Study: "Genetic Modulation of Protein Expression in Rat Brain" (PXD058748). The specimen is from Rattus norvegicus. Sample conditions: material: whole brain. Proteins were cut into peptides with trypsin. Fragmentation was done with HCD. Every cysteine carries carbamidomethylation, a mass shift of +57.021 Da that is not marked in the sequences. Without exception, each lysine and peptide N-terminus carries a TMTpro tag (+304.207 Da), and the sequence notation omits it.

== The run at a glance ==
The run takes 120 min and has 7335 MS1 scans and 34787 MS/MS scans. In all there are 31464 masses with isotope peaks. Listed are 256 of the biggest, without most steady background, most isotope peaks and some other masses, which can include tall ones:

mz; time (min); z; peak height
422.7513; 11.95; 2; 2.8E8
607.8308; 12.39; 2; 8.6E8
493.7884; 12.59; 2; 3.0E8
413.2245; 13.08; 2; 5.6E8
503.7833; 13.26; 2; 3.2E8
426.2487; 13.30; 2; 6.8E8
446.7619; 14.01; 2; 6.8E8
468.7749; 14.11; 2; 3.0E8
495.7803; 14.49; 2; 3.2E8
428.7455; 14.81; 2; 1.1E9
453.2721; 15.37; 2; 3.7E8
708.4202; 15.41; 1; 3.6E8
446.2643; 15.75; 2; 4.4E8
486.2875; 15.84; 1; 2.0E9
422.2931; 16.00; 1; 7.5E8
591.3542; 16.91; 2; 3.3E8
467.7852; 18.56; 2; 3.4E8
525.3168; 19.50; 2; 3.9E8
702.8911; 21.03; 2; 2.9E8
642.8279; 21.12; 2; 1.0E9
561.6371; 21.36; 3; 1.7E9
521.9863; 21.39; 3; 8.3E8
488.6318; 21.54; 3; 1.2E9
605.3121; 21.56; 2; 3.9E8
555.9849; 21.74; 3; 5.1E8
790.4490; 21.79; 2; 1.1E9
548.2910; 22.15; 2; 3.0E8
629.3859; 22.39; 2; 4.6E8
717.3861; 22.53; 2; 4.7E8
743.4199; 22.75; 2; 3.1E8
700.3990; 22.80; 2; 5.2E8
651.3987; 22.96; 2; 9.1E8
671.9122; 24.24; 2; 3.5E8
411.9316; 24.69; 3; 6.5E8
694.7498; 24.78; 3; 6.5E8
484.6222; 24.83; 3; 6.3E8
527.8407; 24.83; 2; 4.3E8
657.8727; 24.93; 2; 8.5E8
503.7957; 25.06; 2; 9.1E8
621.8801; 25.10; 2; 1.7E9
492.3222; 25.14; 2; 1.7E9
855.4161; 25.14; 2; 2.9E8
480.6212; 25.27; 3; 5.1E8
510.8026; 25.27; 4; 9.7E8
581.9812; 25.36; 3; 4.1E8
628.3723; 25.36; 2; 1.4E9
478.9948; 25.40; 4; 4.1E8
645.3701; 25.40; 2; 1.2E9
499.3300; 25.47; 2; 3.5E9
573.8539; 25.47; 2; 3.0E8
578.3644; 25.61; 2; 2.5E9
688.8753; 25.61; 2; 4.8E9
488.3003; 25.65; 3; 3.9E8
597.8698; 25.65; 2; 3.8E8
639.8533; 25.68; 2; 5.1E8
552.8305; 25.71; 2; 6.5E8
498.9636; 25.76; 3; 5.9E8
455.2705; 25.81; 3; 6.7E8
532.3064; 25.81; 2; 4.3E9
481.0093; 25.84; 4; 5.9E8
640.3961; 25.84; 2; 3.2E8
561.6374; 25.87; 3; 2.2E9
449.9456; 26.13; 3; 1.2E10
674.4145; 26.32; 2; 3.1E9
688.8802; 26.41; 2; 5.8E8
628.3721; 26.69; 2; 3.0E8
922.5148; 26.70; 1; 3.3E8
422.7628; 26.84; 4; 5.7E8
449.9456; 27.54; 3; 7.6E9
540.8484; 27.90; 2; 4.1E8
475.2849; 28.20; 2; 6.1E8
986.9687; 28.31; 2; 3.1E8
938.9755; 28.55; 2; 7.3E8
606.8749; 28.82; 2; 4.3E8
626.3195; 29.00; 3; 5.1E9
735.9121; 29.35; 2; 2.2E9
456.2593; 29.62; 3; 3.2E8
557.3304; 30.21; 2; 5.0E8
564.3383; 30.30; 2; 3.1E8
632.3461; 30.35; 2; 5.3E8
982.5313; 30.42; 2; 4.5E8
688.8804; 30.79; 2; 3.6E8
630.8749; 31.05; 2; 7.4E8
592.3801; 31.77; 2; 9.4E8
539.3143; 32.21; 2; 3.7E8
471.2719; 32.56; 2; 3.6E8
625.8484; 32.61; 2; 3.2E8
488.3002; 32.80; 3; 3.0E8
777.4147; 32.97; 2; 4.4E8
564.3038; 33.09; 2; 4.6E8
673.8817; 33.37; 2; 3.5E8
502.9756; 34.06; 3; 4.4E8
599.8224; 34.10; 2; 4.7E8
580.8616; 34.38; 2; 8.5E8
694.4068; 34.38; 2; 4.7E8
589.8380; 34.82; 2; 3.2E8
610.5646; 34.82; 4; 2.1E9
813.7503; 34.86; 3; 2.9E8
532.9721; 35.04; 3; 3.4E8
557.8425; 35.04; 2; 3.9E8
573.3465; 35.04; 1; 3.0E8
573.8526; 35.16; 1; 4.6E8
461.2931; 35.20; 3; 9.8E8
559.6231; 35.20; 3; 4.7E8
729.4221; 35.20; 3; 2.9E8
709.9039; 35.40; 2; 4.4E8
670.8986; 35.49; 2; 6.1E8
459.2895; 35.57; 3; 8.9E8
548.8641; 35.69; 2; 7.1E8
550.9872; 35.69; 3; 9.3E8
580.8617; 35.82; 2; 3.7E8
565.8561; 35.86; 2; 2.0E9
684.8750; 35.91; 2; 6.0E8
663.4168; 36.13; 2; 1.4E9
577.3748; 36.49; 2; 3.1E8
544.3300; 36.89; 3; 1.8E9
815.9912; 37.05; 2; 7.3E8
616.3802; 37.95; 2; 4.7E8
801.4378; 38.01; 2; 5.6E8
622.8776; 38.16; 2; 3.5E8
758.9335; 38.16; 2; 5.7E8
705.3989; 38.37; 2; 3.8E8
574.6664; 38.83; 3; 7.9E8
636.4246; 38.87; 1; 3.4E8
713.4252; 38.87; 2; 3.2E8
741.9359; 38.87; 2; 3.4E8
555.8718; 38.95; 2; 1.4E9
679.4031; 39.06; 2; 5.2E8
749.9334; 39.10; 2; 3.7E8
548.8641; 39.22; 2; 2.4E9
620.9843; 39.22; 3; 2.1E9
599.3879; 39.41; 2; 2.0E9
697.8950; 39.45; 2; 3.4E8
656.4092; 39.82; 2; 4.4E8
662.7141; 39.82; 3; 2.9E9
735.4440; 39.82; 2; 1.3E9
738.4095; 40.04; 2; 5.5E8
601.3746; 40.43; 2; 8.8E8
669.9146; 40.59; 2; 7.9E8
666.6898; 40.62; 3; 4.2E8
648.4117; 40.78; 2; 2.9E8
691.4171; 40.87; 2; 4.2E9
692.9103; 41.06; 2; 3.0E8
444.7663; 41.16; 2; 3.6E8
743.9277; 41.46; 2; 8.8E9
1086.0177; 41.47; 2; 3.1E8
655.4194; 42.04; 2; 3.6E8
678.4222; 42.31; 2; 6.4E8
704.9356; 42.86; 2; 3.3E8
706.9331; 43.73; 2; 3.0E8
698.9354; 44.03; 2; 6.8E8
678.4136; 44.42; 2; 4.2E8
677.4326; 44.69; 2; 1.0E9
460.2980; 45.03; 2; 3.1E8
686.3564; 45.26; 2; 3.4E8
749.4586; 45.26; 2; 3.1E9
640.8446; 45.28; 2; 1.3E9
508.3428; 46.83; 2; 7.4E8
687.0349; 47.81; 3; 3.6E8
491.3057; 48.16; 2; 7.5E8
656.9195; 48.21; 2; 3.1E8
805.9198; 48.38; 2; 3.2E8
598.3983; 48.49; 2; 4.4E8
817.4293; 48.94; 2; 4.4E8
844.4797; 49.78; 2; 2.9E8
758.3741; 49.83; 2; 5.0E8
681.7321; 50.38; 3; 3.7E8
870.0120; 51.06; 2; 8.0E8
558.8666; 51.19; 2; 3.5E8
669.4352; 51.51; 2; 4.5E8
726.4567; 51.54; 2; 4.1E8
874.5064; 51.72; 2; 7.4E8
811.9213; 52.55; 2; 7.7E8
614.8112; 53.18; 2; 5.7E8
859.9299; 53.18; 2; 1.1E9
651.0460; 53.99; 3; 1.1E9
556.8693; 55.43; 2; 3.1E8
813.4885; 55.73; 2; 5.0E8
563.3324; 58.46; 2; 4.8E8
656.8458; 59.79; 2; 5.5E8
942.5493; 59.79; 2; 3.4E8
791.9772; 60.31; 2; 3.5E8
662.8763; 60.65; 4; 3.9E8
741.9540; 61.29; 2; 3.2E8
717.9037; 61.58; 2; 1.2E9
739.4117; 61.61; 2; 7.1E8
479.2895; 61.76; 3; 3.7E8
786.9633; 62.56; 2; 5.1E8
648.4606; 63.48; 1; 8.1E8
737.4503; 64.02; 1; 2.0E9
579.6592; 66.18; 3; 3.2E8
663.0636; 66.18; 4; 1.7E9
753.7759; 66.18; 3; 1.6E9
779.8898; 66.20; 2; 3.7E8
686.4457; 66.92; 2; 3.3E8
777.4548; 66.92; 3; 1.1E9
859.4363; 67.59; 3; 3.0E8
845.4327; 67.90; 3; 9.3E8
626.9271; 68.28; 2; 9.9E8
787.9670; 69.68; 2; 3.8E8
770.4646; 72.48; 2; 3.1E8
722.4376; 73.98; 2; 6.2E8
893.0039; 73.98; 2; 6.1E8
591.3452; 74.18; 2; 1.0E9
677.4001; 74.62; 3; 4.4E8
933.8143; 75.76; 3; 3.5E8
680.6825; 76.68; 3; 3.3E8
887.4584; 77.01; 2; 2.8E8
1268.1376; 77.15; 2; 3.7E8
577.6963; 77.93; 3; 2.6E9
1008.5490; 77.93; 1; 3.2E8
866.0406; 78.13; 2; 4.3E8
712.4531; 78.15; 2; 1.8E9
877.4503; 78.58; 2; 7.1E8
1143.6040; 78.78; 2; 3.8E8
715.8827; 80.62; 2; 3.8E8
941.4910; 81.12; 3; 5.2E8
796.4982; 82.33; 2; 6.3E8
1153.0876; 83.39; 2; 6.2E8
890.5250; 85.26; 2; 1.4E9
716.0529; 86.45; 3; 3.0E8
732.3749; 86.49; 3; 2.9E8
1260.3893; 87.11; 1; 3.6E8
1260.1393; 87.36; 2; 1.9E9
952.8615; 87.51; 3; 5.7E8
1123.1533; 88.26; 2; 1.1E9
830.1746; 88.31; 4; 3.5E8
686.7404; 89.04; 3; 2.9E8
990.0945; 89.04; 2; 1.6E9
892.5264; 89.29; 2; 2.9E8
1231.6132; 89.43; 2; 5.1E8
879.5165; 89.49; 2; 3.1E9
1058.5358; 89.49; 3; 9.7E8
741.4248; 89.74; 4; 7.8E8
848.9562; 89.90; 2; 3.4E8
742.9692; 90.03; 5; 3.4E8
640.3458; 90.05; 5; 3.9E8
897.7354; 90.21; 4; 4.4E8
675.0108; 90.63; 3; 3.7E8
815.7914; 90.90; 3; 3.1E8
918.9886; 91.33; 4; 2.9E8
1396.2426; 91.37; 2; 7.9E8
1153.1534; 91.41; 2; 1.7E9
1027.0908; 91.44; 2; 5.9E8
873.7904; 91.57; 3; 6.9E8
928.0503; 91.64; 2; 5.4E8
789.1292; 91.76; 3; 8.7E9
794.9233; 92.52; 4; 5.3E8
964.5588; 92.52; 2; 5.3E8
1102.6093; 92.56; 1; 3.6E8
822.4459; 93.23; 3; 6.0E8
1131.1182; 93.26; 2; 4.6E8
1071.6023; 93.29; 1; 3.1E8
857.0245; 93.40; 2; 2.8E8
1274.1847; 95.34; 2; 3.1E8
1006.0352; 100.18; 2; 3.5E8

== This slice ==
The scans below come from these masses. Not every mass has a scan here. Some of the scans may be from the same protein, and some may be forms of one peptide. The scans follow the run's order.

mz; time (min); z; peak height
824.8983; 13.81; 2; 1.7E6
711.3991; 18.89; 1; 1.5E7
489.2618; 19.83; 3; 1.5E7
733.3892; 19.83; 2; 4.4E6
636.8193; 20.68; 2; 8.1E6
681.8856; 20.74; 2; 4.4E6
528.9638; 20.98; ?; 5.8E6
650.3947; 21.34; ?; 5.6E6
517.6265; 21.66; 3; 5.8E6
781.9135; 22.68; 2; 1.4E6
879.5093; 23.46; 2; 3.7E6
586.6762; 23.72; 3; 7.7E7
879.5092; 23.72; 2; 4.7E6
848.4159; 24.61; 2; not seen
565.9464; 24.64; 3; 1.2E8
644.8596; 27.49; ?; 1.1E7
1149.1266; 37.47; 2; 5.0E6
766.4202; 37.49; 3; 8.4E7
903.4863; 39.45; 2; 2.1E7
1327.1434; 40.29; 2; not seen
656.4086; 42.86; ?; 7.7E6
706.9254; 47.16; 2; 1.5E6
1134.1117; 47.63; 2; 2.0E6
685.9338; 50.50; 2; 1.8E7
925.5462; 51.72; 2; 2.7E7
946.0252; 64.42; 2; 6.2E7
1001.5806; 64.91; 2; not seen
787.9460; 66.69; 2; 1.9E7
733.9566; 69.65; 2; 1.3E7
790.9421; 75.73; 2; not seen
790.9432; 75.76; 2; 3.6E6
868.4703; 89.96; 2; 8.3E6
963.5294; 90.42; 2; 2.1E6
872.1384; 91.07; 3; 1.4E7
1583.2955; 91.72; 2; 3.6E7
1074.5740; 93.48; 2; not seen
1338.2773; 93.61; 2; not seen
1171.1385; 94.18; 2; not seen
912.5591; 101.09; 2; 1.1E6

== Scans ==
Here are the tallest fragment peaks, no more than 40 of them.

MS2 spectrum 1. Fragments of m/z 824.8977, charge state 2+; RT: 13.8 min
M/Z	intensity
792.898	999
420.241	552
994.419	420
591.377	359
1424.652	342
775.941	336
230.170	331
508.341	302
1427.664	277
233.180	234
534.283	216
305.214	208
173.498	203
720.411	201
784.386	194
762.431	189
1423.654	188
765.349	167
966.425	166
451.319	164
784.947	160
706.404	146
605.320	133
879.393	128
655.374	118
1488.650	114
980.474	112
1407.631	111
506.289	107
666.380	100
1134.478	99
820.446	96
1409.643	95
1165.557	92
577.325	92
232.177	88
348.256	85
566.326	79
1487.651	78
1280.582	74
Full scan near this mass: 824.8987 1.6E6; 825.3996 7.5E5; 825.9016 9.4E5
Peptide matches:
1) DNACNDM(ox)GK | 99%
Protein: Protein C10 (Grcc10, A6ILJ7)
What each peak is: 451.32: y1; 508.34: y2; 655.37: y3; 420.24: b1; 534.28: b2; 605.32: b3; 765.35: b4; 879.39: b5; 994.42: b6; 591.38: y3-CH4SO; 706.40: y4-CH4SO; 820.45: y5-CH4SO; 980.47: y6-CH4SO; 1165.56: y8-CH4SO; 1134.48: b8-CH4SO; 506.29: a2; 577.33: a3; 966.43: a6; 792.90: precursor-CH4SO++; 305.21: whole tag

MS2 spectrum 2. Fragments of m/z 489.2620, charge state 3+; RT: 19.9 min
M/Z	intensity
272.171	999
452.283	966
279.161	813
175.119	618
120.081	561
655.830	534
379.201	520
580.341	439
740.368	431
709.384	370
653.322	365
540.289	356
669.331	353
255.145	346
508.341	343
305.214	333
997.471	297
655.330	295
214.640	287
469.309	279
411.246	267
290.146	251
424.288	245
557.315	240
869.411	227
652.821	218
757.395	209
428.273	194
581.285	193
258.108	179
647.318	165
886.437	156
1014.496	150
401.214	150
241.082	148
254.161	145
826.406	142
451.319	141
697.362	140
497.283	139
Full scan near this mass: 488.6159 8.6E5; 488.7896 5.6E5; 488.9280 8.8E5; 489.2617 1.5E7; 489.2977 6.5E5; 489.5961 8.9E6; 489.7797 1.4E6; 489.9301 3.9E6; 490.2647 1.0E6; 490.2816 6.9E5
Peptide matches:
1) FQEAEERPR | 99%
Protein: Heat shock protein 105 kDa (Hsph1, Q66HA8)
What each peak is: 175.12: y1; 272.17: y2; 428.27: y3; 214.64: y3++; 557.32: y4; 279.16: y4++; 757.40: y6; 379.20: y6++; 886.44: y7; 1014.50: y8; 452.28: b1; 580.34: b2; 709.38: b3; 254.16: y2-H2O; 255.15: y2-NH3; 411.25: y3-NH3; 540.29: y4-NH3; 669.33: y5-NH3; 740.37: y6-NH3; 869.41: y7-NH3; 997.47: y8-NH3; 424.29: a1; 258.11: QE internal; 120.08: F immonium; 305.21: whole tag

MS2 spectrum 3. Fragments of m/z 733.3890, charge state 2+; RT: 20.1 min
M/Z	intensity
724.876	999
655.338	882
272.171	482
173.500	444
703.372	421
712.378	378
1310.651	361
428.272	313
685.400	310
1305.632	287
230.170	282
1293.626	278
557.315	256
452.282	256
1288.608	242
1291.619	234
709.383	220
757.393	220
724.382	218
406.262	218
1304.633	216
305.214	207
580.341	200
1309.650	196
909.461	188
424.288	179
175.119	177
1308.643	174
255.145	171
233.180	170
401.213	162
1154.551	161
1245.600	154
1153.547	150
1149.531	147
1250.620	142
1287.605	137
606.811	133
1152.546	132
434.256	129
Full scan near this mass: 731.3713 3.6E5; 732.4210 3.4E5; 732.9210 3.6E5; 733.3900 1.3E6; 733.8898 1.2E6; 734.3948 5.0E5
Same neutral mass as scan 2, in a different charge state and at about the same time. Recurring here: that scan's b1, b2, b3, y1, y2, y3, y4 and y6.
Peptide matches:
1) FQEAEERPR | 99%
Protein: Heat shock protein 105 kDa (Hsph1, Q66HA8)
What each peak is: 175.12: y1; 272.17: y2; 428.27: y3; 557.32: y4; 757.39: y6; 452.28: b1; 580.34: b2; 709.38: b3; 909.46: b5; 255.15: y2-NH3; 424.29: a1; 724.38: precursor-H2O++; 724.88: precursor-NH3++; 305.21: whole tag

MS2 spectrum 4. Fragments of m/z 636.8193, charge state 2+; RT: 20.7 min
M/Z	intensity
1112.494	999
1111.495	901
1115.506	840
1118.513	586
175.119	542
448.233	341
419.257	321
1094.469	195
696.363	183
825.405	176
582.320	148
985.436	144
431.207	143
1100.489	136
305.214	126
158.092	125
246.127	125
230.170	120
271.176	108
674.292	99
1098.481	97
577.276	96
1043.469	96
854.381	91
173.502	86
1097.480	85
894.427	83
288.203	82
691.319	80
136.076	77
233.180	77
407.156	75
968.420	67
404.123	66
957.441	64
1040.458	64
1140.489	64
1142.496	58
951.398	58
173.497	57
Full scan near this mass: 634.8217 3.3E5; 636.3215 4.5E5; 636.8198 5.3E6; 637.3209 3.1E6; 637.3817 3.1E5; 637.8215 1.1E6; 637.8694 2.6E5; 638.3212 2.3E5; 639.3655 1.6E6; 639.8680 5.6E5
Peptide matches:
1) NYNECIR | 99%
Protein: Ubiquitin-conjugating enzyme E2 Z (Ube2z, Q3B7D1)
What each peak is: 175.12: y1; 288.20: y2; 448.23: y3; 577.28: y4; 691.32: y5; 854.38: y6; 419.26: b1; 582.32: b2; 696.36: b3; 825.41: b4; 985.44: b5; 158.09: y1-NH3; 271.18: y2-NH3; 431.21: y3-NH3; 674.29: y5-NH3; 957.44: a5; 404.12: NEC internal; 407.16: YNE internal; 136.08: Y immonium; 305.21: whole tag

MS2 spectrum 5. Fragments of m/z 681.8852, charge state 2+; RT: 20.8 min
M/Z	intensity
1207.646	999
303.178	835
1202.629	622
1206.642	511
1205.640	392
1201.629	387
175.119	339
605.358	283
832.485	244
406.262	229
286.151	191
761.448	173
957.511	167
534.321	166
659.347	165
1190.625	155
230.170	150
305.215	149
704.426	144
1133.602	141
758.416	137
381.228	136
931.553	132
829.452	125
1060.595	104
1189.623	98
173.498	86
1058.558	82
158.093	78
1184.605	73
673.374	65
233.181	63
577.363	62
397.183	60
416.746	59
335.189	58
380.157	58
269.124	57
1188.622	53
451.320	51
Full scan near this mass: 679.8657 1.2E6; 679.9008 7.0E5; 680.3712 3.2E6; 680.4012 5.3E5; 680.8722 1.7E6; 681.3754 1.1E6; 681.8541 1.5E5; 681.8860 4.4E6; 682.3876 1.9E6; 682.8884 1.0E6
Peptide matches:
1) TQAVGAVEQR | 99%
Protein: Protein KTI12 homolog (Kti12, Q5I0L7)
What each peak is: 175.12: y1; 303.18: y2; 659.35: y6; 758.42: y7; 829.45: y8; 957.51: y9; 406.26: b1; 534.32: b2; 605.36: b3; 704.43: b4; 761.45: b5; 832.49: b6; 931.55: b7; 1060.60: b8; 158.09: y1-NH3; 286.15: y2-NH3; 577.36: a3; 673.37: precursor-NH3++; 305.22: whole tag

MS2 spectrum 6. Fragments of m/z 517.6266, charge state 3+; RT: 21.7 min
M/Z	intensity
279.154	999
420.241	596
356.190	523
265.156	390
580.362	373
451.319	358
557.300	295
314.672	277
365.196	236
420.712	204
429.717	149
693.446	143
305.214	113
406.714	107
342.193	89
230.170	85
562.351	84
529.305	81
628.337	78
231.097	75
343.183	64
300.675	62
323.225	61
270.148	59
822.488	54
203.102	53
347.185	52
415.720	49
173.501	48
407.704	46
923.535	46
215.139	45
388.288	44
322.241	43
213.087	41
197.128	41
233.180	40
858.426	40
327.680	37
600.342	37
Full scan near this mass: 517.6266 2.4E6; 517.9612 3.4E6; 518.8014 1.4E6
Peptide matches:
1) DHATEIEK | 99%
Protein: Spectrin repeat containing nuclear envelope protein 1 (Syne1, A0ABK0LEP2)
What each peak is: 451.32: y1; 580.36: y2; 693.45: y3; 822.49: y4; 923.54: y5; 420.24: b1; 557.30: b2; 279.15: b2++; 628.34: b3; 314.67: b3++; 365.20: b4++; 858.43: b5; 429.72: b5++; 562.35: y2-H2O; 270.15: b2-H2O++; 356.19: b4-H2O++; 420.71: b5-H2O++; 529.31: a2; 600.34: a3; 203.10: TE-CO internal; 213.09: TE-H2O internal; 231.10: TE internal; 305.21: whole tag

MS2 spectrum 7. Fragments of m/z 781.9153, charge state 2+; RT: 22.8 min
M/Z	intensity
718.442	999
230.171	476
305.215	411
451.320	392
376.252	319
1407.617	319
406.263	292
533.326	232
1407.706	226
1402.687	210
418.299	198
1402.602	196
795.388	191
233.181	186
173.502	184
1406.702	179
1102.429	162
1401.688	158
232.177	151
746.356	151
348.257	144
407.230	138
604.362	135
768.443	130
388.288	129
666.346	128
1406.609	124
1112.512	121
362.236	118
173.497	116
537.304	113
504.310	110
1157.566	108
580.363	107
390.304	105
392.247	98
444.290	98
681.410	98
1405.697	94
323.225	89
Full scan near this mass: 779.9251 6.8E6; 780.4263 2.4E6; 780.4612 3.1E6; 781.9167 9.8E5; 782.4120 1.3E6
Peptide matches:
1) TMEESTEK | 99%
Protein: La-related protein 7 (Larp7, Q5XI01)
What each peak is: 451.32: y1; 580.36: y2; 681.41: y3; 768.44: y4; 1157.57: y7; 406.26: b1; 537.30: b2; 666.35: b3; 795.39: b4; 1112.51: b7; 305.22: whole tag

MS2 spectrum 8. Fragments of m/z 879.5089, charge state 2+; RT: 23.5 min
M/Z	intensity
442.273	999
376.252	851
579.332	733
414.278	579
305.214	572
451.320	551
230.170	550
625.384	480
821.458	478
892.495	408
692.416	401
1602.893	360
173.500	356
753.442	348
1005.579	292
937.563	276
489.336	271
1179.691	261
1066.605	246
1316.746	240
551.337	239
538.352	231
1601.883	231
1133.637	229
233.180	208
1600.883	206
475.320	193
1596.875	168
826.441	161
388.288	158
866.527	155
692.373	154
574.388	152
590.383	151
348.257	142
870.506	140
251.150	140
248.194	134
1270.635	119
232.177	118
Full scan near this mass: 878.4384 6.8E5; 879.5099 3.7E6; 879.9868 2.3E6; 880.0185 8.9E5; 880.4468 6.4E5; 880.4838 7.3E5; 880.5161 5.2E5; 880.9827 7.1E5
Peptide matches:
1) HHLEALQSSK | 99%
Protein: Amphiphysin (Amph, O08838)
What each peak is: 451.32: y1; 538.35: y2; 625.38: y3; 753.44: y4; 866.53: y5; 937.56: y6; 1066.61: y7; 1179.69: y8; 1316.75: y9; 442.27: b1; 579.33: b2; 692.42: b3; 821.46: b4; 892.50: b5; 1005.58: b6; 1133.64: b7; 414.28: a1; 551.34: a2; 870.51: precursor-H2O++; 251.15: HL internal; 305.21: whole tag

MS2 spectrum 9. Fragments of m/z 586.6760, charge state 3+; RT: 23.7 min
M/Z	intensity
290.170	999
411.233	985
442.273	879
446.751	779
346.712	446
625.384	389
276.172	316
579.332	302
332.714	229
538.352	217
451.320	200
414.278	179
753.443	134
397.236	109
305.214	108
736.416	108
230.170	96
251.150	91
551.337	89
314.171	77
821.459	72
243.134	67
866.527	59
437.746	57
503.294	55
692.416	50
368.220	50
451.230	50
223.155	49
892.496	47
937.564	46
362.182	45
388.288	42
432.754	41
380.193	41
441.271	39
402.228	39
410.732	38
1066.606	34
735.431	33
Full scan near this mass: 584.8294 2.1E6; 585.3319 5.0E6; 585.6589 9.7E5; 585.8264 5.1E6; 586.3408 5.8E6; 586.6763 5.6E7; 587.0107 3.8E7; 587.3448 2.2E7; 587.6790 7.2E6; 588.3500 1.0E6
Same neutral mass as scan 8, at another charge and at about the same time. Shared peaks include scan 8's b5, y1, y2, y3, y4, y5, y6 and y7.
Peptide matches:
1) HHLEALQSSK | 99%
Protein: Amphiphysin (Amph, O08838)
What each peak is: 451.32: y1; 538.35: y2; 625.38: y3; 753.44: y4; 866.53: y5; 937.56: y6; 1066.61: y7; 442.27: b1; 579.33: b2; 290.17: b2++; 692.42: b3; 346.71: b3++; 821.46: b4; 411.23: b4++; 892.50: b5; 446.75: b5++; 503.29: b6++; 735.43: y4-H2O; 736.42: y4-NH3; 368.22: y4-H2O++; 402.23: b4-H2O++; 437.75: b5-H2O++; 414.28: a1; 551.34: a2; 223.16: HL-CO internal; 243.13: LE internal; 251.15: HL internal; 314.17: LEA internal; 362.18: HLE-H2O internal; 380.19: HLE internal; 451.23: HLEA internal; 305.21: whole tag

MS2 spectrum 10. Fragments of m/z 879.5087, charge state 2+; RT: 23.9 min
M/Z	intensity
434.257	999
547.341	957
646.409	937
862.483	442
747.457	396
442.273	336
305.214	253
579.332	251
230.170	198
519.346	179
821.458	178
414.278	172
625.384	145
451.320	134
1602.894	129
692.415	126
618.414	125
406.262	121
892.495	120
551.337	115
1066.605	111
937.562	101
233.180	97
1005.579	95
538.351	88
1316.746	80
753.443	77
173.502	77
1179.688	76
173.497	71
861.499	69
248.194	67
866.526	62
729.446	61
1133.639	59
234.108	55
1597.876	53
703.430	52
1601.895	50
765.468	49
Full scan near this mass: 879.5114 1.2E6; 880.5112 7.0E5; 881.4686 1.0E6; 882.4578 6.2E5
The same precursor as scan 8 and at about the same time. Recurring here: scan 8's y2, y3, y4, y5, y6, y7, y8 and y9.
Peptide matches:
1) HHLEALQSSK | 99%
Protein: Amphiphysin (Amph, O08838)
What each peak is: 451.32: y1; 538.35: y2; 625.38: y3; 753.44: y4; 866.53: y5; 937.56: y6; 1066.61: y7; 1179.69: y8; 1316.75: y9; 442.27: b1; 579.33: b2; 692.42: b3; 821.46: b4; 892.50: b5; 1005.58: b6; 1133.64: b7; 414.28: a1; 551.34: a2; 305.21: whole tag

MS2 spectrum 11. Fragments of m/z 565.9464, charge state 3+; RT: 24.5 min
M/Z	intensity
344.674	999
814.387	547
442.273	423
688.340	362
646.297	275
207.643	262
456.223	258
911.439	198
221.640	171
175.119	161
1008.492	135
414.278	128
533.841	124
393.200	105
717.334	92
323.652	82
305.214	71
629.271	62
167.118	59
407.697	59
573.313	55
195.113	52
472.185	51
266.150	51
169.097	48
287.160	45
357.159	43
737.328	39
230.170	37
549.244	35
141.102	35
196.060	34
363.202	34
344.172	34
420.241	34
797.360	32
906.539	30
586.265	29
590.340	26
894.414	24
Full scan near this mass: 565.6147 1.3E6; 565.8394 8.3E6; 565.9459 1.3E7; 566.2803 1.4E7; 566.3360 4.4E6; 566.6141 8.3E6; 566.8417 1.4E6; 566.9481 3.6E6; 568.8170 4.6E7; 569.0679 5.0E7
Peptide matches:
1) HMDPPPAPMQDR | 99%
Protein: Microtubule-associated protein 1B (Map1b, P15205)
What each peak is: 175.12: y1; 549.24: y4; 646.30: y5; 323.65: y5++; 717.33: y6; 814.39: y7; 407.70: y7++; 911.44: y8; 456.22: y8++; 1008.49: y9; 442.27: b1; 221.64: b1++; 573.31: b2; 287.16: b2++; 688.34: b3; 344.67: b3++; 393.20: b4++; 629.27: y5-NH3; 797.36: y7-NH3; 894.41: y8-NH3; 414.28: a1; 141.10: PA-CO internal; 167.12: PP-CO internal; 169.10: PA internal; 195.11: PP internal; 266.15: PPA internal; 357.16: PMQ internal; 363.20: PPPA internal; 472.19: PMQD internal; 305.21: whole tag

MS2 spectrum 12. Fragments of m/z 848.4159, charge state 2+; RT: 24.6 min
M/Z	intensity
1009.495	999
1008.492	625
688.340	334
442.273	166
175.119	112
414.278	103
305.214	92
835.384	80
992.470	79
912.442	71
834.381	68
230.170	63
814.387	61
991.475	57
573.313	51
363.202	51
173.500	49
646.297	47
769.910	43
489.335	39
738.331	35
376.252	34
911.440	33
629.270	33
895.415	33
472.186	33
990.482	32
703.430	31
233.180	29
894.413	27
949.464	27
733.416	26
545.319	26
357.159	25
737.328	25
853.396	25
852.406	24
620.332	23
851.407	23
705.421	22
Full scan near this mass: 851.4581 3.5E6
Same neutral mass as scan 11, at another charge and at about the same time. Shared peaks include that scan's b1, b2, b3, y1, y5, y7, y8 and y9.
Peptide matches:
1) HMDPPPAPMQDR | 99%
Protein: Microtubule-associated protein 1B (Map1b, P15205)
What each peak is: 175.12: y1; 646.30: y5; 814.39: y7; 911.44: y8; 1008.49: y9; 442.27: b1; 573.31: b2; 688.34: b3; 629.27: y5-NH3; 894.41: y8-NH3; 990.48: y9-H2O; 991.48: y9-NH3; 414.28: a1; 545.32: a2; 357.16: PMQ internal; 363.20: PPPA internal; 472.19: PMQD internal; 305.21: whole tag

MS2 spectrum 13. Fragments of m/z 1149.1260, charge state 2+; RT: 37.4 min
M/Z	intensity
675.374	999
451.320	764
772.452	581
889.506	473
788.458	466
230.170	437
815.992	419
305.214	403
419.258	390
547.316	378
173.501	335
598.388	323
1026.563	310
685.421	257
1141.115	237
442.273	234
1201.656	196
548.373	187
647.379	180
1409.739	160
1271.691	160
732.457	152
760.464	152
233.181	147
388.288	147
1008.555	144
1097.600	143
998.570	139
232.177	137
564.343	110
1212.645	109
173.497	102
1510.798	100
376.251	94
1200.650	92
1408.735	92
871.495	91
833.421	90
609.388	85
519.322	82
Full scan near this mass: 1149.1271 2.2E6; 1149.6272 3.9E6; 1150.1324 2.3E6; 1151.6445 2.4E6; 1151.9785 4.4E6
Peptide matches:
1) NQQITHANNTVSSFK | 99%
Protein: Heat shock protein 105 kDa (Hsph1, Q66HA8)
What each peak is: 451.32: y1; 598.39: y2; 685.42: y3; 772.45: y4; 1200.65: y8; 1271.69: y9; 419.26: b1; 547.32: b2; 675.37: b3; 788.46: b4; 889.51: b5; 1026.56: b6; 1097.60: b7; 871.50: b5-H2O; 1008.56: b6-H2O; 519.32: a2; 647.38: a3; 760.46: a4; 998.57: a6; 305.21: whole tag

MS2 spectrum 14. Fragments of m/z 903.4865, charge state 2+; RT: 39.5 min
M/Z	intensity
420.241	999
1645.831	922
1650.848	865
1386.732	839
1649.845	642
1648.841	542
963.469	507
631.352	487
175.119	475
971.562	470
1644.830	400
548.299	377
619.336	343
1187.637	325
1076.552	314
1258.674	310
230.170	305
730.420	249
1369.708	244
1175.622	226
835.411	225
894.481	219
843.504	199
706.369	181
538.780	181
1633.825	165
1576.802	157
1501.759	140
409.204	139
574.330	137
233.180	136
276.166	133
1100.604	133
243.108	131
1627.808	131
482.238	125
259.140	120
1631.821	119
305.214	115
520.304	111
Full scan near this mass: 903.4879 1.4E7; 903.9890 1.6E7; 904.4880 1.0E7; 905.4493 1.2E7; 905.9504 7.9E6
Peptide matches:
1) DQASEQLVGGQLTR | 99%
Protein: Mannosyl-oligosaccharide glucosidase (Mogs, O88941)
What each peak is: 175.12: y1; 276.17: y2; 574.33: y5; 631.35: y6; 730.42: y7; 843.50: y8; 971.56: y9; 1100.60: y10; 1187.64: y11; 1258.67: y12; 1386.73: y13; 420.24: b1; 548.30: b2; 619.34: b3; 706.37: b4; 835.41: b5; 963.47: b6; 1076.55: b7; 1175.62: b8; 259.14: y2-NH3; 1369.71: y13-NH3; 520.30: a2; 894.48: precursor-H2O++; 243.11: GGQ internal; 305.21: whole tag

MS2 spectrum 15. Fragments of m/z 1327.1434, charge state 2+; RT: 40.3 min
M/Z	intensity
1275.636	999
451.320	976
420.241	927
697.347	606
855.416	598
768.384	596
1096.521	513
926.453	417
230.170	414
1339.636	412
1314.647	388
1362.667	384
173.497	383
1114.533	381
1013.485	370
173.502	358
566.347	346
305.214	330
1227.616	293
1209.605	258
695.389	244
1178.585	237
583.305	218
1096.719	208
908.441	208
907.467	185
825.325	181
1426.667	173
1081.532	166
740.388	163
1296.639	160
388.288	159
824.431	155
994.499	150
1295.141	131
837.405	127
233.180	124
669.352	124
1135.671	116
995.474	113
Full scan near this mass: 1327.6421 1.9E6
Peptide matches:
1) DYNASASTISPPSSM(ox)EEDK | 99%
Protein: Microtubule-associated protein 1B (Map1b, P15205)
What each peak is: 451.32: y1; 566.35: y2; 695.39: y3; 824.43: y4; 1339.64: y9; 1426.67: y10; 420.24: b1; 583.31: b2; 697.35: b3; 768.38: b4; 855.42: b5; 926.45: b6; 1013.49: b7; 1114.53: b8; 1227.62: b9; 1314.65: b10; 907.47: y5-CH4SO; 994.50: y6-CH4SO; 1081.53: y7-CH4SO; 1178.59: y8-CH4SO; 1275.64: y9-CH4SO; 1362.67: y10-CH4SO; 837.41: b5-H2O; 908.44: b6-H2O; 995.47: b7-H2O; 1096.52: b8-H2O; 1209.61: b9-H2O; 1296.64: b10-H2O; 669.35: a3; 740.39: a4; 1295.14: precursor-CH4SO++; 305.21: whole tag

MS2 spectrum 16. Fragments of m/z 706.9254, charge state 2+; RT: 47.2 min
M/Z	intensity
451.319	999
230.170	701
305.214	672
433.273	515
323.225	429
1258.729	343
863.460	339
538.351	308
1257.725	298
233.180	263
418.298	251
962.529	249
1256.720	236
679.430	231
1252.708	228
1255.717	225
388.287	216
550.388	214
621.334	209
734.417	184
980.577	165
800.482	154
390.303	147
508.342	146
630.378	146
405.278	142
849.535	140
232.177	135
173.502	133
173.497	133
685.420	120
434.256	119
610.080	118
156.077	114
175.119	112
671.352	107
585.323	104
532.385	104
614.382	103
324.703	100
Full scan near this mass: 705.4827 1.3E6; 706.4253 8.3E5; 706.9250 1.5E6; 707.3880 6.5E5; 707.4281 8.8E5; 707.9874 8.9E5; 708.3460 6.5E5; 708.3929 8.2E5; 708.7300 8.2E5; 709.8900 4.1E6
Peptide matches:
1) QMGIEVK | 99%
Protein: Spectrin repeat containing nuclear envelope protein 1 (Syne1, A0ABK0LEP2)
What each peak is: 451.32: y1; 550.39: y2; 679.43: y3; 849.54: y5; 980.58: y6; 433.27: b1; 621.33: b3; 734.42: b4; 863.46: b5; 962.53: b6; 405.28: a1; 305.21: whole tag

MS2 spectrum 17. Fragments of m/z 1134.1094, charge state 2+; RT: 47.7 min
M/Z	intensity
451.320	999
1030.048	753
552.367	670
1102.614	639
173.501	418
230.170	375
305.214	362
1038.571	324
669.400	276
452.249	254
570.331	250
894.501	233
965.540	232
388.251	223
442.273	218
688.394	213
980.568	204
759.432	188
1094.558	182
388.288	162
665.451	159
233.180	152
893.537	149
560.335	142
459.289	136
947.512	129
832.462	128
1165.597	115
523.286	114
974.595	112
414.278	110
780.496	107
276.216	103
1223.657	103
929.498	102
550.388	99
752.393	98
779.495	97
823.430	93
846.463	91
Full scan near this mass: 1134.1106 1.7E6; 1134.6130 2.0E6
Peptide matches:
1) M(ox)ATQASTLYSNNITK | 99%
Protein: proton-translocating NAD(P)(+) transhydrogenase (Nnt, A0A8I6A0P0)
What each peak is: 451.32: y1; 552.37: y2; 665.45: y3; 779.50: y4; 893.54: y5; 980.57: y6; 452.25: b1; 523.29: b2; 752.39: b4; 823.43: b5; 459.29: b2-CH4SO; 560.34: b3-CH4SO; 688.39: b4-CH4SO; 759.43: b5-CH4SO; 846.46: b6-CH4SO; 947.51: b7-CH4SO; 1223.66: b9-CH4SO; 305.21: whole tag

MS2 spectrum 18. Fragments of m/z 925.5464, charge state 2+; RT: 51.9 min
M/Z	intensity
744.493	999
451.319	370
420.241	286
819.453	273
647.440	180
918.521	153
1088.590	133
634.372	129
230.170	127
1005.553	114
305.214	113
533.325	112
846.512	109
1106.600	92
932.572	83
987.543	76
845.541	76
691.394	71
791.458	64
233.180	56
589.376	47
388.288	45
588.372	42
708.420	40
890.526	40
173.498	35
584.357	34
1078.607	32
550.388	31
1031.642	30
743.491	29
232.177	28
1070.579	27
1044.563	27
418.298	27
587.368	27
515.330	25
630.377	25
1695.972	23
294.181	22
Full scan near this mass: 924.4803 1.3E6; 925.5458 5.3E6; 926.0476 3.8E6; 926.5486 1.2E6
Peptide matches:
1) DLTGQVSTPPVK | 99%
Protein: Microtubule-associated protein 1B (Map1b, P15205)
What each peak is: 451.32: y1; 550.39: y2; 647.44: y3; 744.49: y4; 845.54: y5; 932.57: y6; 1031.64: y7; 420.24: b1; 533.33: b2; 634.37: b3; 691.39: b4; 819.45: b5; 918.52: b6; 1005.55: b7; 1106.60: b8; 987.54: b7-H2O; 1088.59: b8-H2O; 791.46: a5; 890.53: a6; 1078.61: a8; 294.18: PPV internal; 305.21: whole tag

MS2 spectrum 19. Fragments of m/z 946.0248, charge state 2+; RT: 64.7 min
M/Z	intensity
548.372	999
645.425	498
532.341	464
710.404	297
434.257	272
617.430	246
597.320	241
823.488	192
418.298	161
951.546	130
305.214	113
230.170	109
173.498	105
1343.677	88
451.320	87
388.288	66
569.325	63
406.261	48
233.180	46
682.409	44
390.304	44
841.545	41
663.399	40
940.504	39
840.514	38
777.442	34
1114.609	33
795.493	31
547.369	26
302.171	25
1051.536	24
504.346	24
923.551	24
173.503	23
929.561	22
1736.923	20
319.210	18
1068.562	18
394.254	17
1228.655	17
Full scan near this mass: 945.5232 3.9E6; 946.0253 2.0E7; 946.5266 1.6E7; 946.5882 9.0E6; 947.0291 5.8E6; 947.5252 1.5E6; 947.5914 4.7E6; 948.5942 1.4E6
Peptide matches:
1) EYLLQYNDPK | 99%
Protein: NADH dehydrogenase [ubiquinone] 1 beta subcomplex subunit 4 (Ndufb4, A0A8I5ZPY8)
What each peak is: 451.32: y1; 548.37: y2; 663.40: y3; 777.44: y4; 940.50: y5; 1068.56: y6; 434.26: b1; 597.32: b2; 710.40: b3; 823.49: b4; 951.55: b5; 1114.61: b6; 1228.66: b7; 1343.68: b8; 1051.54: y6-NH3; 406.26: a1; 569.33: a2; 682.41: a3; 795.49: a4; 923.55: a5; 305.21: whole tag

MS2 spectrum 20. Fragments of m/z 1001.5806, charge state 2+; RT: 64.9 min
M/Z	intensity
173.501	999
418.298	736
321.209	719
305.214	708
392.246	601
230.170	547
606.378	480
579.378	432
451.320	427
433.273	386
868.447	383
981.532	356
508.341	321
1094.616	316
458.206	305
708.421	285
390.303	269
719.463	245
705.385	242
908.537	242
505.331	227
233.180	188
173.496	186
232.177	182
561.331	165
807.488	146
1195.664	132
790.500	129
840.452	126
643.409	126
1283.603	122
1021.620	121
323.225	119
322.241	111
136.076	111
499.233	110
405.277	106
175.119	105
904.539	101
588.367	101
Peptide matches:
1) QQGSYILTVEAGK | 99%
Protein: Spectrin repeat containing nuclear envelope protein 1 (Syne1, A0ABK0LEP2)
What each peak is: 451.32: y1; 508.34: y2; 579.38: y3; 708.42: y4; 807.49: y5; 908.54: y6; 1021.62: y7; 433.27: b1; 561.33: b2; 705.39: b4; 868.45: b5; 981.53: b6; 1094.62: b7; 1195.66: b8; 405.28: a1; 840.45: a5; 136.08: Y immonium; 305.21: whole tag

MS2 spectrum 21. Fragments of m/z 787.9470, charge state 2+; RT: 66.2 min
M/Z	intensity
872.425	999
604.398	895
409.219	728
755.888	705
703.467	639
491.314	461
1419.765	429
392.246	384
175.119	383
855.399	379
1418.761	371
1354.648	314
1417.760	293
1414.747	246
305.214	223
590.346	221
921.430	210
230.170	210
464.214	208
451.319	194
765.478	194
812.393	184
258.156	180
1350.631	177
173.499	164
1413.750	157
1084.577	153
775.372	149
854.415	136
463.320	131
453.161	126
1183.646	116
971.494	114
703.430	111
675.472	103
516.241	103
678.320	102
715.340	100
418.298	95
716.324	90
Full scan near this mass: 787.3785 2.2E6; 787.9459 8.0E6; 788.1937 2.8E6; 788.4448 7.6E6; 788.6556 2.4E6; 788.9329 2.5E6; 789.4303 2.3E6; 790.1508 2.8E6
Peptide matches:
1) SVLVPPGPDSFR | 99%
Protein: Sodium channel protein type 2 subunit alpha (Scn2a, P04775)
What each peak is: 175.12: y1; 409.22: y3; 678.32: y6; 775.37: y7; 872.43: y8; 971.49: y9; 1084.58: y10; 1183.65: y11; 392.25: b1; 491.31: b2; 604.40: b3; 703.47: b4; 854.42: y8-H2O; 855.40: y8-NH3; 463.32: a2; 675.47: a4; 464.21: PPGPD internal; 305.21: whole tag

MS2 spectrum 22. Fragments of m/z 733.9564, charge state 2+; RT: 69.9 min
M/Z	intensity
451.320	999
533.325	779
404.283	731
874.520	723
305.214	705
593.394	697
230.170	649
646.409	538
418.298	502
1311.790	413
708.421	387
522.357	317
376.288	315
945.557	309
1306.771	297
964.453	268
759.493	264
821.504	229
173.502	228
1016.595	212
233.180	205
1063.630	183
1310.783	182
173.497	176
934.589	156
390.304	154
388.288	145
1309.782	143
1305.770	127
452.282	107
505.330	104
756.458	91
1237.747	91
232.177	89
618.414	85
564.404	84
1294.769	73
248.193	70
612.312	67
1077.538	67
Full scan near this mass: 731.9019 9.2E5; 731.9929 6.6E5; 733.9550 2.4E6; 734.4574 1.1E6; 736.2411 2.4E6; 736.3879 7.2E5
Peptide matches:
1) VELLDAAK | 99%
Protein: N-acylglucosamine 2-epimerase (Renbp, P51607)
What each peak is: 451.32: y1; 522.36: y2; 593.39: y3; 708.42: y4; 821.50: y5; 934.59: y6; 1063.63: y7; 404.28: b1; 533.33: b2; 646.41: b3; 759.49: b4; 874.52: b5; 945.56: b6; 1016.60: b7; 376.29: a1; 505.33: a2; 618.41: a3; 305.21: whole tag

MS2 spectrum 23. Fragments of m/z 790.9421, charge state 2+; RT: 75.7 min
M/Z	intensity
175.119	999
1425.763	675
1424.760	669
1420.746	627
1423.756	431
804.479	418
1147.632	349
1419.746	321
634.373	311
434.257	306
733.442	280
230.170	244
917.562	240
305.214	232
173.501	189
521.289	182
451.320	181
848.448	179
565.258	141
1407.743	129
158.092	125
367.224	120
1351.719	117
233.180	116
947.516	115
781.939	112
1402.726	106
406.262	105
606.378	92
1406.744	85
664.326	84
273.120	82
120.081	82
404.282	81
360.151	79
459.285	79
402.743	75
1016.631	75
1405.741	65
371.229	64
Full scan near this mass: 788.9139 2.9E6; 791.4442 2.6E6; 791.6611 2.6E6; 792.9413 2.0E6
Peptide matches:
1) ESLVALVSTSDR | 99%
Protein: Protocadherin-8 (Pcdh8, D3ZE55)
What each peak is: 175.12: y1; 565.26: y5; 664.33: y6; 848.45: y8; 947.52: y9; 1147.63: y11; 434.26: b1; 521.29: b2; 634.37: b3; 733.44: b4; 804.48: b5; 917.56: b6; 1016.63: b7; 158.09: y1-NH3; 273.12: y2-NH3; 360.15: y3-NH3; 406.26: a1; 606.38: a3; 781.94: precursor-H2O++; 371.23: SLVA internal; 305.21: whole tag

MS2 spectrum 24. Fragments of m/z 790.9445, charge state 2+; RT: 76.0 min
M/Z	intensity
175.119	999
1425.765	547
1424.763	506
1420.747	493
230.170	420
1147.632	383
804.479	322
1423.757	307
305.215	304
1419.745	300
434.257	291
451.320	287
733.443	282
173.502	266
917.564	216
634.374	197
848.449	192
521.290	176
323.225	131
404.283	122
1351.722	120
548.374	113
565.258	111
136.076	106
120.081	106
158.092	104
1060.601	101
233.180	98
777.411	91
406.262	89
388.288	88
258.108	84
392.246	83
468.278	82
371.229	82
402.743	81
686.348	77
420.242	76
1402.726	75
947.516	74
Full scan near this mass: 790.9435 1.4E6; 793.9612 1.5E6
Same precursor as scan 23 and at about the same time. The peaks in common include that scan's b4, b5, b6, y1, y5, y8, y9 and y11.
Peptide matches:
1) ESLVALVSTSDR | 99%
Protein: Protocadherin-8 (Pcdh8, D3ZE55)
What each peak is: 175.12: y1; 565.26: y5; 777.41: y7; 848.45: y8; 947.52: y9; 1060.60: y10; 1147.63: y11; 434.26: b1; 521.29: b2; 634.37: b3; 733.44: b4; 804.48: b5; 917.56: b6; 158.09: y1-NH3; 406.26: a1; 371.23: SLVA internal; 305.22: whole tag

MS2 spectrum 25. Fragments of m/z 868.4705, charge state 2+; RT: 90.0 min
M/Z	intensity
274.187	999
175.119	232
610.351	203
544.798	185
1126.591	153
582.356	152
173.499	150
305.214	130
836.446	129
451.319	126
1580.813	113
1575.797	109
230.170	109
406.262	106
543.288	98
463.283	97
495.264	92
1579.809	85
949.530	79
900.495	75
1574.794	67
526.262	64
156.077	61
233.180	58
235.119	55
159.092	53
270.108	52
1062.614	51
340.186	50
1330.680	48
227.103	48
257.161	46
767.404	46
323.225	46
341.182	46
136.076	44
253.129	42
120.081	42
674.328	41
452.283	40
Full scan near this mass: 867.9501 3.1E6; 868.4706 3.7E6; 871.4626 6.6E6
Peptide matches:
1) TGFPEIIMPGDVR | 99%
Protein: Dedicator of cyto-kinesis 1 (Dock1, A0ABK0LYE1)
What each peak is: 175.12: y1; 274.19: y2; 543.29: y5; 674.33: y6; 900.50: y8; 1126.59: y10; 1330.68: y12; 406.26: b1; 463.28: b2; 610.35: b3; 836.45: b5; 949.53: b6; 1062.61: b7; 257.16: y2-NH3; 526.26: y5-NH3; 582.36: a3; 227.10: PE internal; 270.11: PGD internal; 340.19: PEI internal; 120.08: F immonium; 305.21: whole tag

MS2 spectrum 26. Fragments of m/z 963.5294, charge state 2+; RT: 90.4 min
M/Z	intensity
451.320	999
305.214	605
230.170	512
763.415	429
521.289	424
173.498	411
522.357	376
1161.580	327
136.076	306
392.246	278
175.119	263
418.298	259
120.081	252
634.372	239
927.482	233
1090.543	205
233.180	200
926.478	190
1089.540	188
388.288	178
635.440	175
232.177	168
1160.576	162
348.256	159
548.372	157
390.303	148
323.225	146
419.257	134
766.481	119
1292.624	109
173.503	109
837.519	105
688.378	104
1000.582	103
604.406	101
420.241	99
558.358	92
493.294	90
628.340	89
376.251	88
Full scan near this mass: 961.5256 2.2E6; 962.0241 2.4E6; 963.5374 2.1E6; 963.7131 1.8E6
Peptide matches:
1) SEIEYYAMLAK | 99%
Protein: Large ribosomal subunit protein eL30 (Rpl30, P62890)
What each peak is: 451.32: y1; 522.36: y2; 635.44: y3; 766.48: y4; 837.52: y5; 1000.58: y6; 392.25: b1; 521.29: b2; 634.37: b3; 763.42: b4; 926.48: b5; 1089.54: b6; 1160.58: b7; 493.29: a2; 136.08: Y immonium; 305.21: whole tag; 1090.54: b6 iso1

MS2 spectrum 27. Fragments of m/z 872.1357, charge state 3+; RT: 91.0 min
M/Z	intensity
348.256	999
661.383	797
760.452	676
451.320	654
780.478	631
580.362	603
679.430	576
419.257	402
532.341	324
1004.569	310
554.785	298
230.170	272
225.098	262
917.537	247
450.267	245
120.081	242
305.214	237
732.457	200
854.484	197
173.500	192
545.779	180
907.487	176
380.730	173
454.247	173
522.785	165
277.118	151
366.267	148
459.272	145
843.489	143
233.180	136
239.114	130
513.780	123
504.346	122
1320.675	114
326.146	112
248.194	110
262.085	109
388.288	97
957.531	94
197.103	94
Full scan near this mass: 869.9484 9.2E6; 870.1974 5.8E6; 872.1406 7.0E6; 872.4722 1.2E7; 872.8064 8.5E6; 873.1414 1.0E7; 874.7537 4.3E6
Peptide matches:
1) NIEVM(ox)NSFELLSHTVEK | 99%
Protein: COP9 signalosome complex subunit 6 (Cops6, A0ABK0LM17)
What each peak is: 451.32: y1; 580.36: y2; 679.43: y3; 780.48: y4; 917.54: y5; 459.27: y5++; 1004.57: y6; 419.26: b1; 532.34: b2; 661.38: b3; 760.45: b4; 907.49: b5; 450.27: y5-H2O++; 843.49: b5-CH4SO; 957.53: b6-CH4SO; 1320.68: b9-CH4SO; 504.35: a2; 732.46: a4; 197.10: SH-CO internal; 225.10: SH internal; 239.11: HT internal; 262.09: M(ox)N internal; 277.12: FE internal; 326.15: SHT internal; 120.08: F immonium; 305.21: whole tag

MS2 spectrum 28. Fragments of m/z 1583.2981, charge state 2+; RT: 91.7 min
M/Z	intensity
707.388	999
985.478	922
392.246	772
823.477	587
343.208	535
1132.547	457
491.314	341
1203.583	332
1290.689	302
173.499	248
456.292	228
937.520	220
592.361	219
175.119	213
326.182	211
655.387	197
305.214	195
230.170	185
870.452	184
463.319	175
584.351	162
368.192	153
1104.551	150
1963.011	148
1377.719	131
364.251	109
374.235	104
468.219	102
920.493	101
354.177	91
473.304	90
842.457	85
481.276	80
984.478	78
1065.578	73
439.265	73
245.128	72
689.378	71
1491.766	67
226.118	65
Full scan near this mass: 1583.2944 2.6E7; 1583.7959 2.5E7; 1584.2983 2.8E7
Peptide matches:
1) SVTDYDFAPFLNNSPQQNPAAQLPAR | 99%
Protein: Unconventional myosin-VI (Myo6, A0A8I6ACM8)
What each peak is: 175.12: y1; 343.21: y3; 456.29: y4; 584.35: y5; 655.39: y6; 823.48: y8; 937.52: y9; 1065.58: y10; 1290.69: y12; 1377.72: y13; 1491.77: y14; 1963.01: y18; 392.25: b1; 491.31: b2; 592.36: b3; 707.39: b4; 870.45: b5; 985.48: b6; 1132.55: b7; 1203.58: b8; 326.18: y3-NH3; 439.27: y4-NH3; 920.49: y9-NH3; 473.30: b2-H2O; 364.25: a1; 463.32: a2; 842.46: a5; 1104.55: a7; 226.12: PQ internal; 245.13: PF internal; 354.18: PQQ internal; 368.19: PAAQ internal; 468.22: PQQN internal; 481.28: PAAQL internal; 305.21: whole tag

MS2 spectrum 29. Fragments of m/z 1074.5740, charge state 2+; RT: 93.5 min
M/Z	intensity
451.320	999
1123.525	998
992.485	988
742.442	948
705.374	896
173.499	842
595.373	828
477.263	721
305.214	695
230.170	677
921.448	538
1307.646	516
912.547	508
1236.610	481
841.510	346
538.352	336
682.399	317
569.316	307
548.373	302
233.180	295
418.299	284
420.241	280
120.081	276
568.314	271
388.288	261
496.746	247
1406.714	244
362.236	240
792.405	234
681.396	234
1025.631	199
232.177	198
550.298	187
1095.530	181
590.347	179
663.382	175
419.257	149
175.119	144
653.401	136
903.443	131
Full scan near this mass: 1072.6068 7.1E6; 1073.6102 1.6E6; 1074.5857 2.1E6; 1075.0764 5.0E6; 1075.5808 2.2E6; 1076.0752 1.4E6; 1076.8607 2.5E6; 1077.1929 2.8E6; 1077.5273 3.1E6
Peptide matches:
1) GDLDSEAMIAVFGSK | 99%
Protein: tRNA (34-2'-O)-methyltransferase regulator WDR6 (Wdr6, Q5XFW6)
What each peak is: 451.32: y1; 538.35: y2; 595.37: y3; 742.44: y4; 841.51: y5; 912.55: y6; 1025.63: y7; 362.24: b1; 477.26: b2; 590.35: b3; 705.37: b4; 792.41: b5; 921.45: b6; 992.49: b7; 1123.53: b8; 1236.61: b9; 1307.65: b10; 1406.71: b11; 903.44: b6-H2O; 1095.53: a8; 120.08: F immonium; 305.21: whole tag

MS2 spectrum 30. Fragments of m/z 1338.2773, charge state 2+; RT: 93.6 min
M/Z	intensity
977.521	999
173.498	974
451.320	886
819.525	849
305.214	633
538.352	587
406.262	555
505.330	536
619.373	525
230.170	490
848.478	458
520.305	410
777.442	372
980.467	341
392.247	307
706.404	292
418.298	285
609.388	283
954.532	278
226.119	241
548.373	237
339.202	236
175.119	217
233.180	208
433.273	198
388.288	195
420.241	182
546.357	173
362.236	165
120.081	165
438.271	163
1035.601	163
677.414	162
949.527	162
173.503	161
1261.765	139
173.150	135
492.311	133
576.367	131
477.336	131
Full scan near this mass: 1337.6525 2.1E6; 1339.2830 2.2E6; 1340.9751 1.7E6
Peptide matches:
1) SGAVSAAEPQLVLLSEPLASK | 99%
Protein: Extracellular leucine-rich repeat and fibronectin type III domain containing 1 (Elfn1, D3ZZ44)
What each peak is: 451.32: y1; 538.35: y2; 609.39: y3; 819.53: y5; 1035.60: y7; 1261.77: y9; 392.25: b1; 520.31: b3; 619.37: b4; 706.40: b5; 777.44: b6; 848.48: b7; 977.52: b8; 492.31: a3; 949.53: a8; 226.12: PQ internal; 339.20: PQL internal; 438.27: PQLV internal; 305.21: whole tag

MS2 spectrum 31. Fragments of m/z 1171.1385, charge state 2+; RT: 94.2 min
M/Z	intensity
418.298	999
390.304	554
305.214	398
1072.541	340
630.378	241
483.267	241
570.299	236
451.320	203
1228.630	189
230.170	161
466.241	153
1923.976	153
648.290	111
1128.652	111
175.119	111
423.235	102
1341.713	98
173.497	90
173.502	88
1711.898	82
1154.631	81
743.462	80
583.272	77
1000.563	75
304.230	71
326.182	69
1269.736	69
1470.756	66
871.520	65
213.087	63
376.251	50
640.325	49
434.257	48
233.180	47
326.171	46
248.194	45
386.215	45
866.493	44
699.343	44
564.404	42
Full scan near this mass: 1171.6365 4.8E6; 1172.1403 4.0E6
Peptide matches:
1) LPDLQEIGVPLYESPPGGR | 99%
Protein: Protocadherin-8 (Pcdh8, D3ZE55)
What each peak is: 175.12: y1; 386.22: y4; 483.27: y5; 570.30: y6; 699.34: y7; 1072.54: y10; 1228.63: y12; 1341.71: y13; 1470.76: y14; 1711.90: y16; 1923.98: y18; 418.30: b1; 630.38: b3; 743.46: b4; 871.52: b5; 1000.56: b6; 1269.74: b9; 466.24: y5-NH3; 390.30: a1; 213.09: PD internal; 326.17: PDL internal; 583.27: PDLQE internal; 305.21: whole tag

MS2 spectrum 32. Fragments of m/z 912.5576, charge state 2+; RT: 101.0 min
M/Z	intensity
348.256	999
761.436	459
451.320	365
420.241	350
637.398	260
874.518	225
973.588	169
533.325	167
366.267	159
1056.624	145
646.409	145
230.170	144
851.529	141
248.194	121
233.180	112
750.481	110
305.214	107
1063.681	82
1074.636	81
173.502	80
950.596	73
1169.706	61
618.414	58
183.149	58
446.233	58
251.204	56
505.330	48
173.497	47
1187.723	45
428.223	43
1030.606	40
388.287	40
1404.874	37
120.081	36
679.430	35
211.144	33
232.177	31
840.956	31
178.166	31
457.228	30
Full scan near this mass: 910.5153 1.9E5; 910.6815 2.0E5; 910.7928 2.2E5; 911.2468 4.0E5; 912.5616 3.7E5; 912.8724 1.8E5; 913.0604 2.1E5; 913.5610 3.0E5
Peptide matches:
1) DLIDLVTLWK | 99%
Protein: F-box protein 44 (Fbxo44, D4A6R1)
What each peak is: 451.32: y1; 637.40: y2; 750.48: y3; 851.53: y4; 950.60: y5; 1063.68: y6; 1404.87: y9; 420.24: b1; 533.33: b2; 646.41: b3; 761.44: b4; 874.52: b5; 973.59: b6; 1074.64: b7; 1187.72: b8; 1056.62: b7-H2O; 1169.71: b8-H2O; 505.33: a2; 618.41: a3; 305.21: whole tag

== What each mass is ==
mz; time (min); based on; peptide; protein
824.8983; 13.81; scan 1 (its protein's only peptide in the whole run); DNACNDM(ox)GK; Grcc10 (rests on one peptide)
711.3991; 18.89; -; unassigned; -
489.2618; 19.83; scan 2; FQEAEERPR; Hsph1
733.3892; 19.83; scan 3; FQEAEERPR; Hsph1
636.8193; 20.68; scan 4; NYNECIR; Ube2z
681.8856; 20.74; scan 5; TQAVGAVEQR; Kti12
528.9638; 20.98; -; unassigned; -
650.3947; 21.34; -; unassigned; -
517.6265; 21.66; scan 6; DHATEIEK; Syne1
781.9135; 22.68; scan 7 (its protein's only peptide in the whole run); TMEESTEK; Larp7 (rests on one peptide)
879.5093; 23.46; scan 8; HHLEALQSSK; Amph
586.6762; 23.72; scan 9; HHLEALQSSK; Amph
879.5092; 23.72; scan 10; HHLEALQSSK; Amph
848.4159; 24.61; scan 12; HMDPPPAPMQDR; Map1b
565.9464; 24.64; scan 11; HMDPPPAPMQDR; Map1b
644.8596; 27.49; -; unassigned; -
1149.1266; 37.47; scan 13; NQQITHANNTVSSFK; Hsph1
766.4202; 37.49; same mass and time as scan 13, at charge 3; NQQITHANNTVSSFK; Hsph1
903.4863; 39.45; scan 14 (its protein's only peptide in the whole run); DQASEQLVGGQLTR; Mogs (rests on one peptide)
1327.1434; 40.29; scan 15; DYNASASTISPPSSM(ox)EEDK; Map1b
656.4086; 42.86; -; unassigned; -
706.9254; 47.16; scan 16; QMGIEVK; Syne1
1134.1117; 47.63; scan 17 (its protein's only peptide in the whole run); M(ox)ATQASTLYSNNITK; Nnt (rests on one peptide)
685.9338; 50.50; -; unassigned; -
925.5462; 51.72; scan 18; DLTGQVSTPPVK; Map1b
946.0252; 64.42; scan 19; EYLLQYNDPK; Ndufb4
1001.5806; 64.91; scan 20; QQGSYILTVEAGK; Syne1
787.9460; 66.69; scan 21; SVLVPPGPDSFR; Scn2a
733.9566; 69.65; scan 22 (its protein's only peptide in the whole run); VELLDAAK; Renbp (rests on one peptide)
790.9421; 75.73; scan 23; ESLVALVSTSDR; Pcdh8
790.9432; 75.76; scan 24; ESLVALVSTSDR; Pcdh8
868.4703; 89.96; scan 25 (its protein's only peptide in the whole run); TGFPEIIMPGDVR; Dock1 (rests on one peptide)
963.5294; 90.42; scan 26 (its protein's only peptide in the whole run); SEIEYYAMLAK; Rpl30 (rests on one peptide)
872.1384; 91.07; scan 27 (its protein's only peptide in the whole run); NIEVM(ox)NSFELLSHTVEK; Cops6 (rests on one peptide)
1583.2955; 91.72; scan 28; SVTDYDFAPFLNNSPQQNPAAQLPAR; Myo6
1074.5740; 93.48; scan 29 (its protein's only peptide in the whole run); GDLDSEAMIAVFGSK; Wdr6 (rests on one peptide)
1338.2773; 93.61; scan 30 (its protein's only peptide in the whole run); SGAVSAAEPQLVLLSEPLASK; Elfn1 (rests on one peptide)
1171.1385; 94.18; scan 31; LPDLQEIGVPLYESPPGGR; Pcdh8
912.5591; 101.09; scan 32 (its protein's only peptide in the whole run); DLIDLVTLWK; Fbxo44 (rests on one peptide)

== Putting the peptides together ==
- Scans 2, 3 and 13: 2 peptides of Heat shock protein 105 kDa (Hsph1, Q66HA8). These scans cover residues 54-68 and 707-715 of its 858 residues.
- Scans 6, 16 and 20: 3 peptides of Spectrin repeat containing nuclear envelope protein 1 (Syne1, A0ABK0LEP2). These scans cover residues 202-208, 1796-1803 and 7620-7632 of its 8820 residues.
- Scans 11, 12, 15 and 18: 3 peptides of Microtubule-associated protein 1B (Map1b, P15205). These scans cover residues 520-531, 1192-1210 and 2190-2201 of its 2461 residues.
- Scans 23, 24 and 31: 2 peptides of Protocadherin-8 (Pcdh8, D3ZE55). These scans cover residues 408-419 and 1039-1057 of its 1069 residues.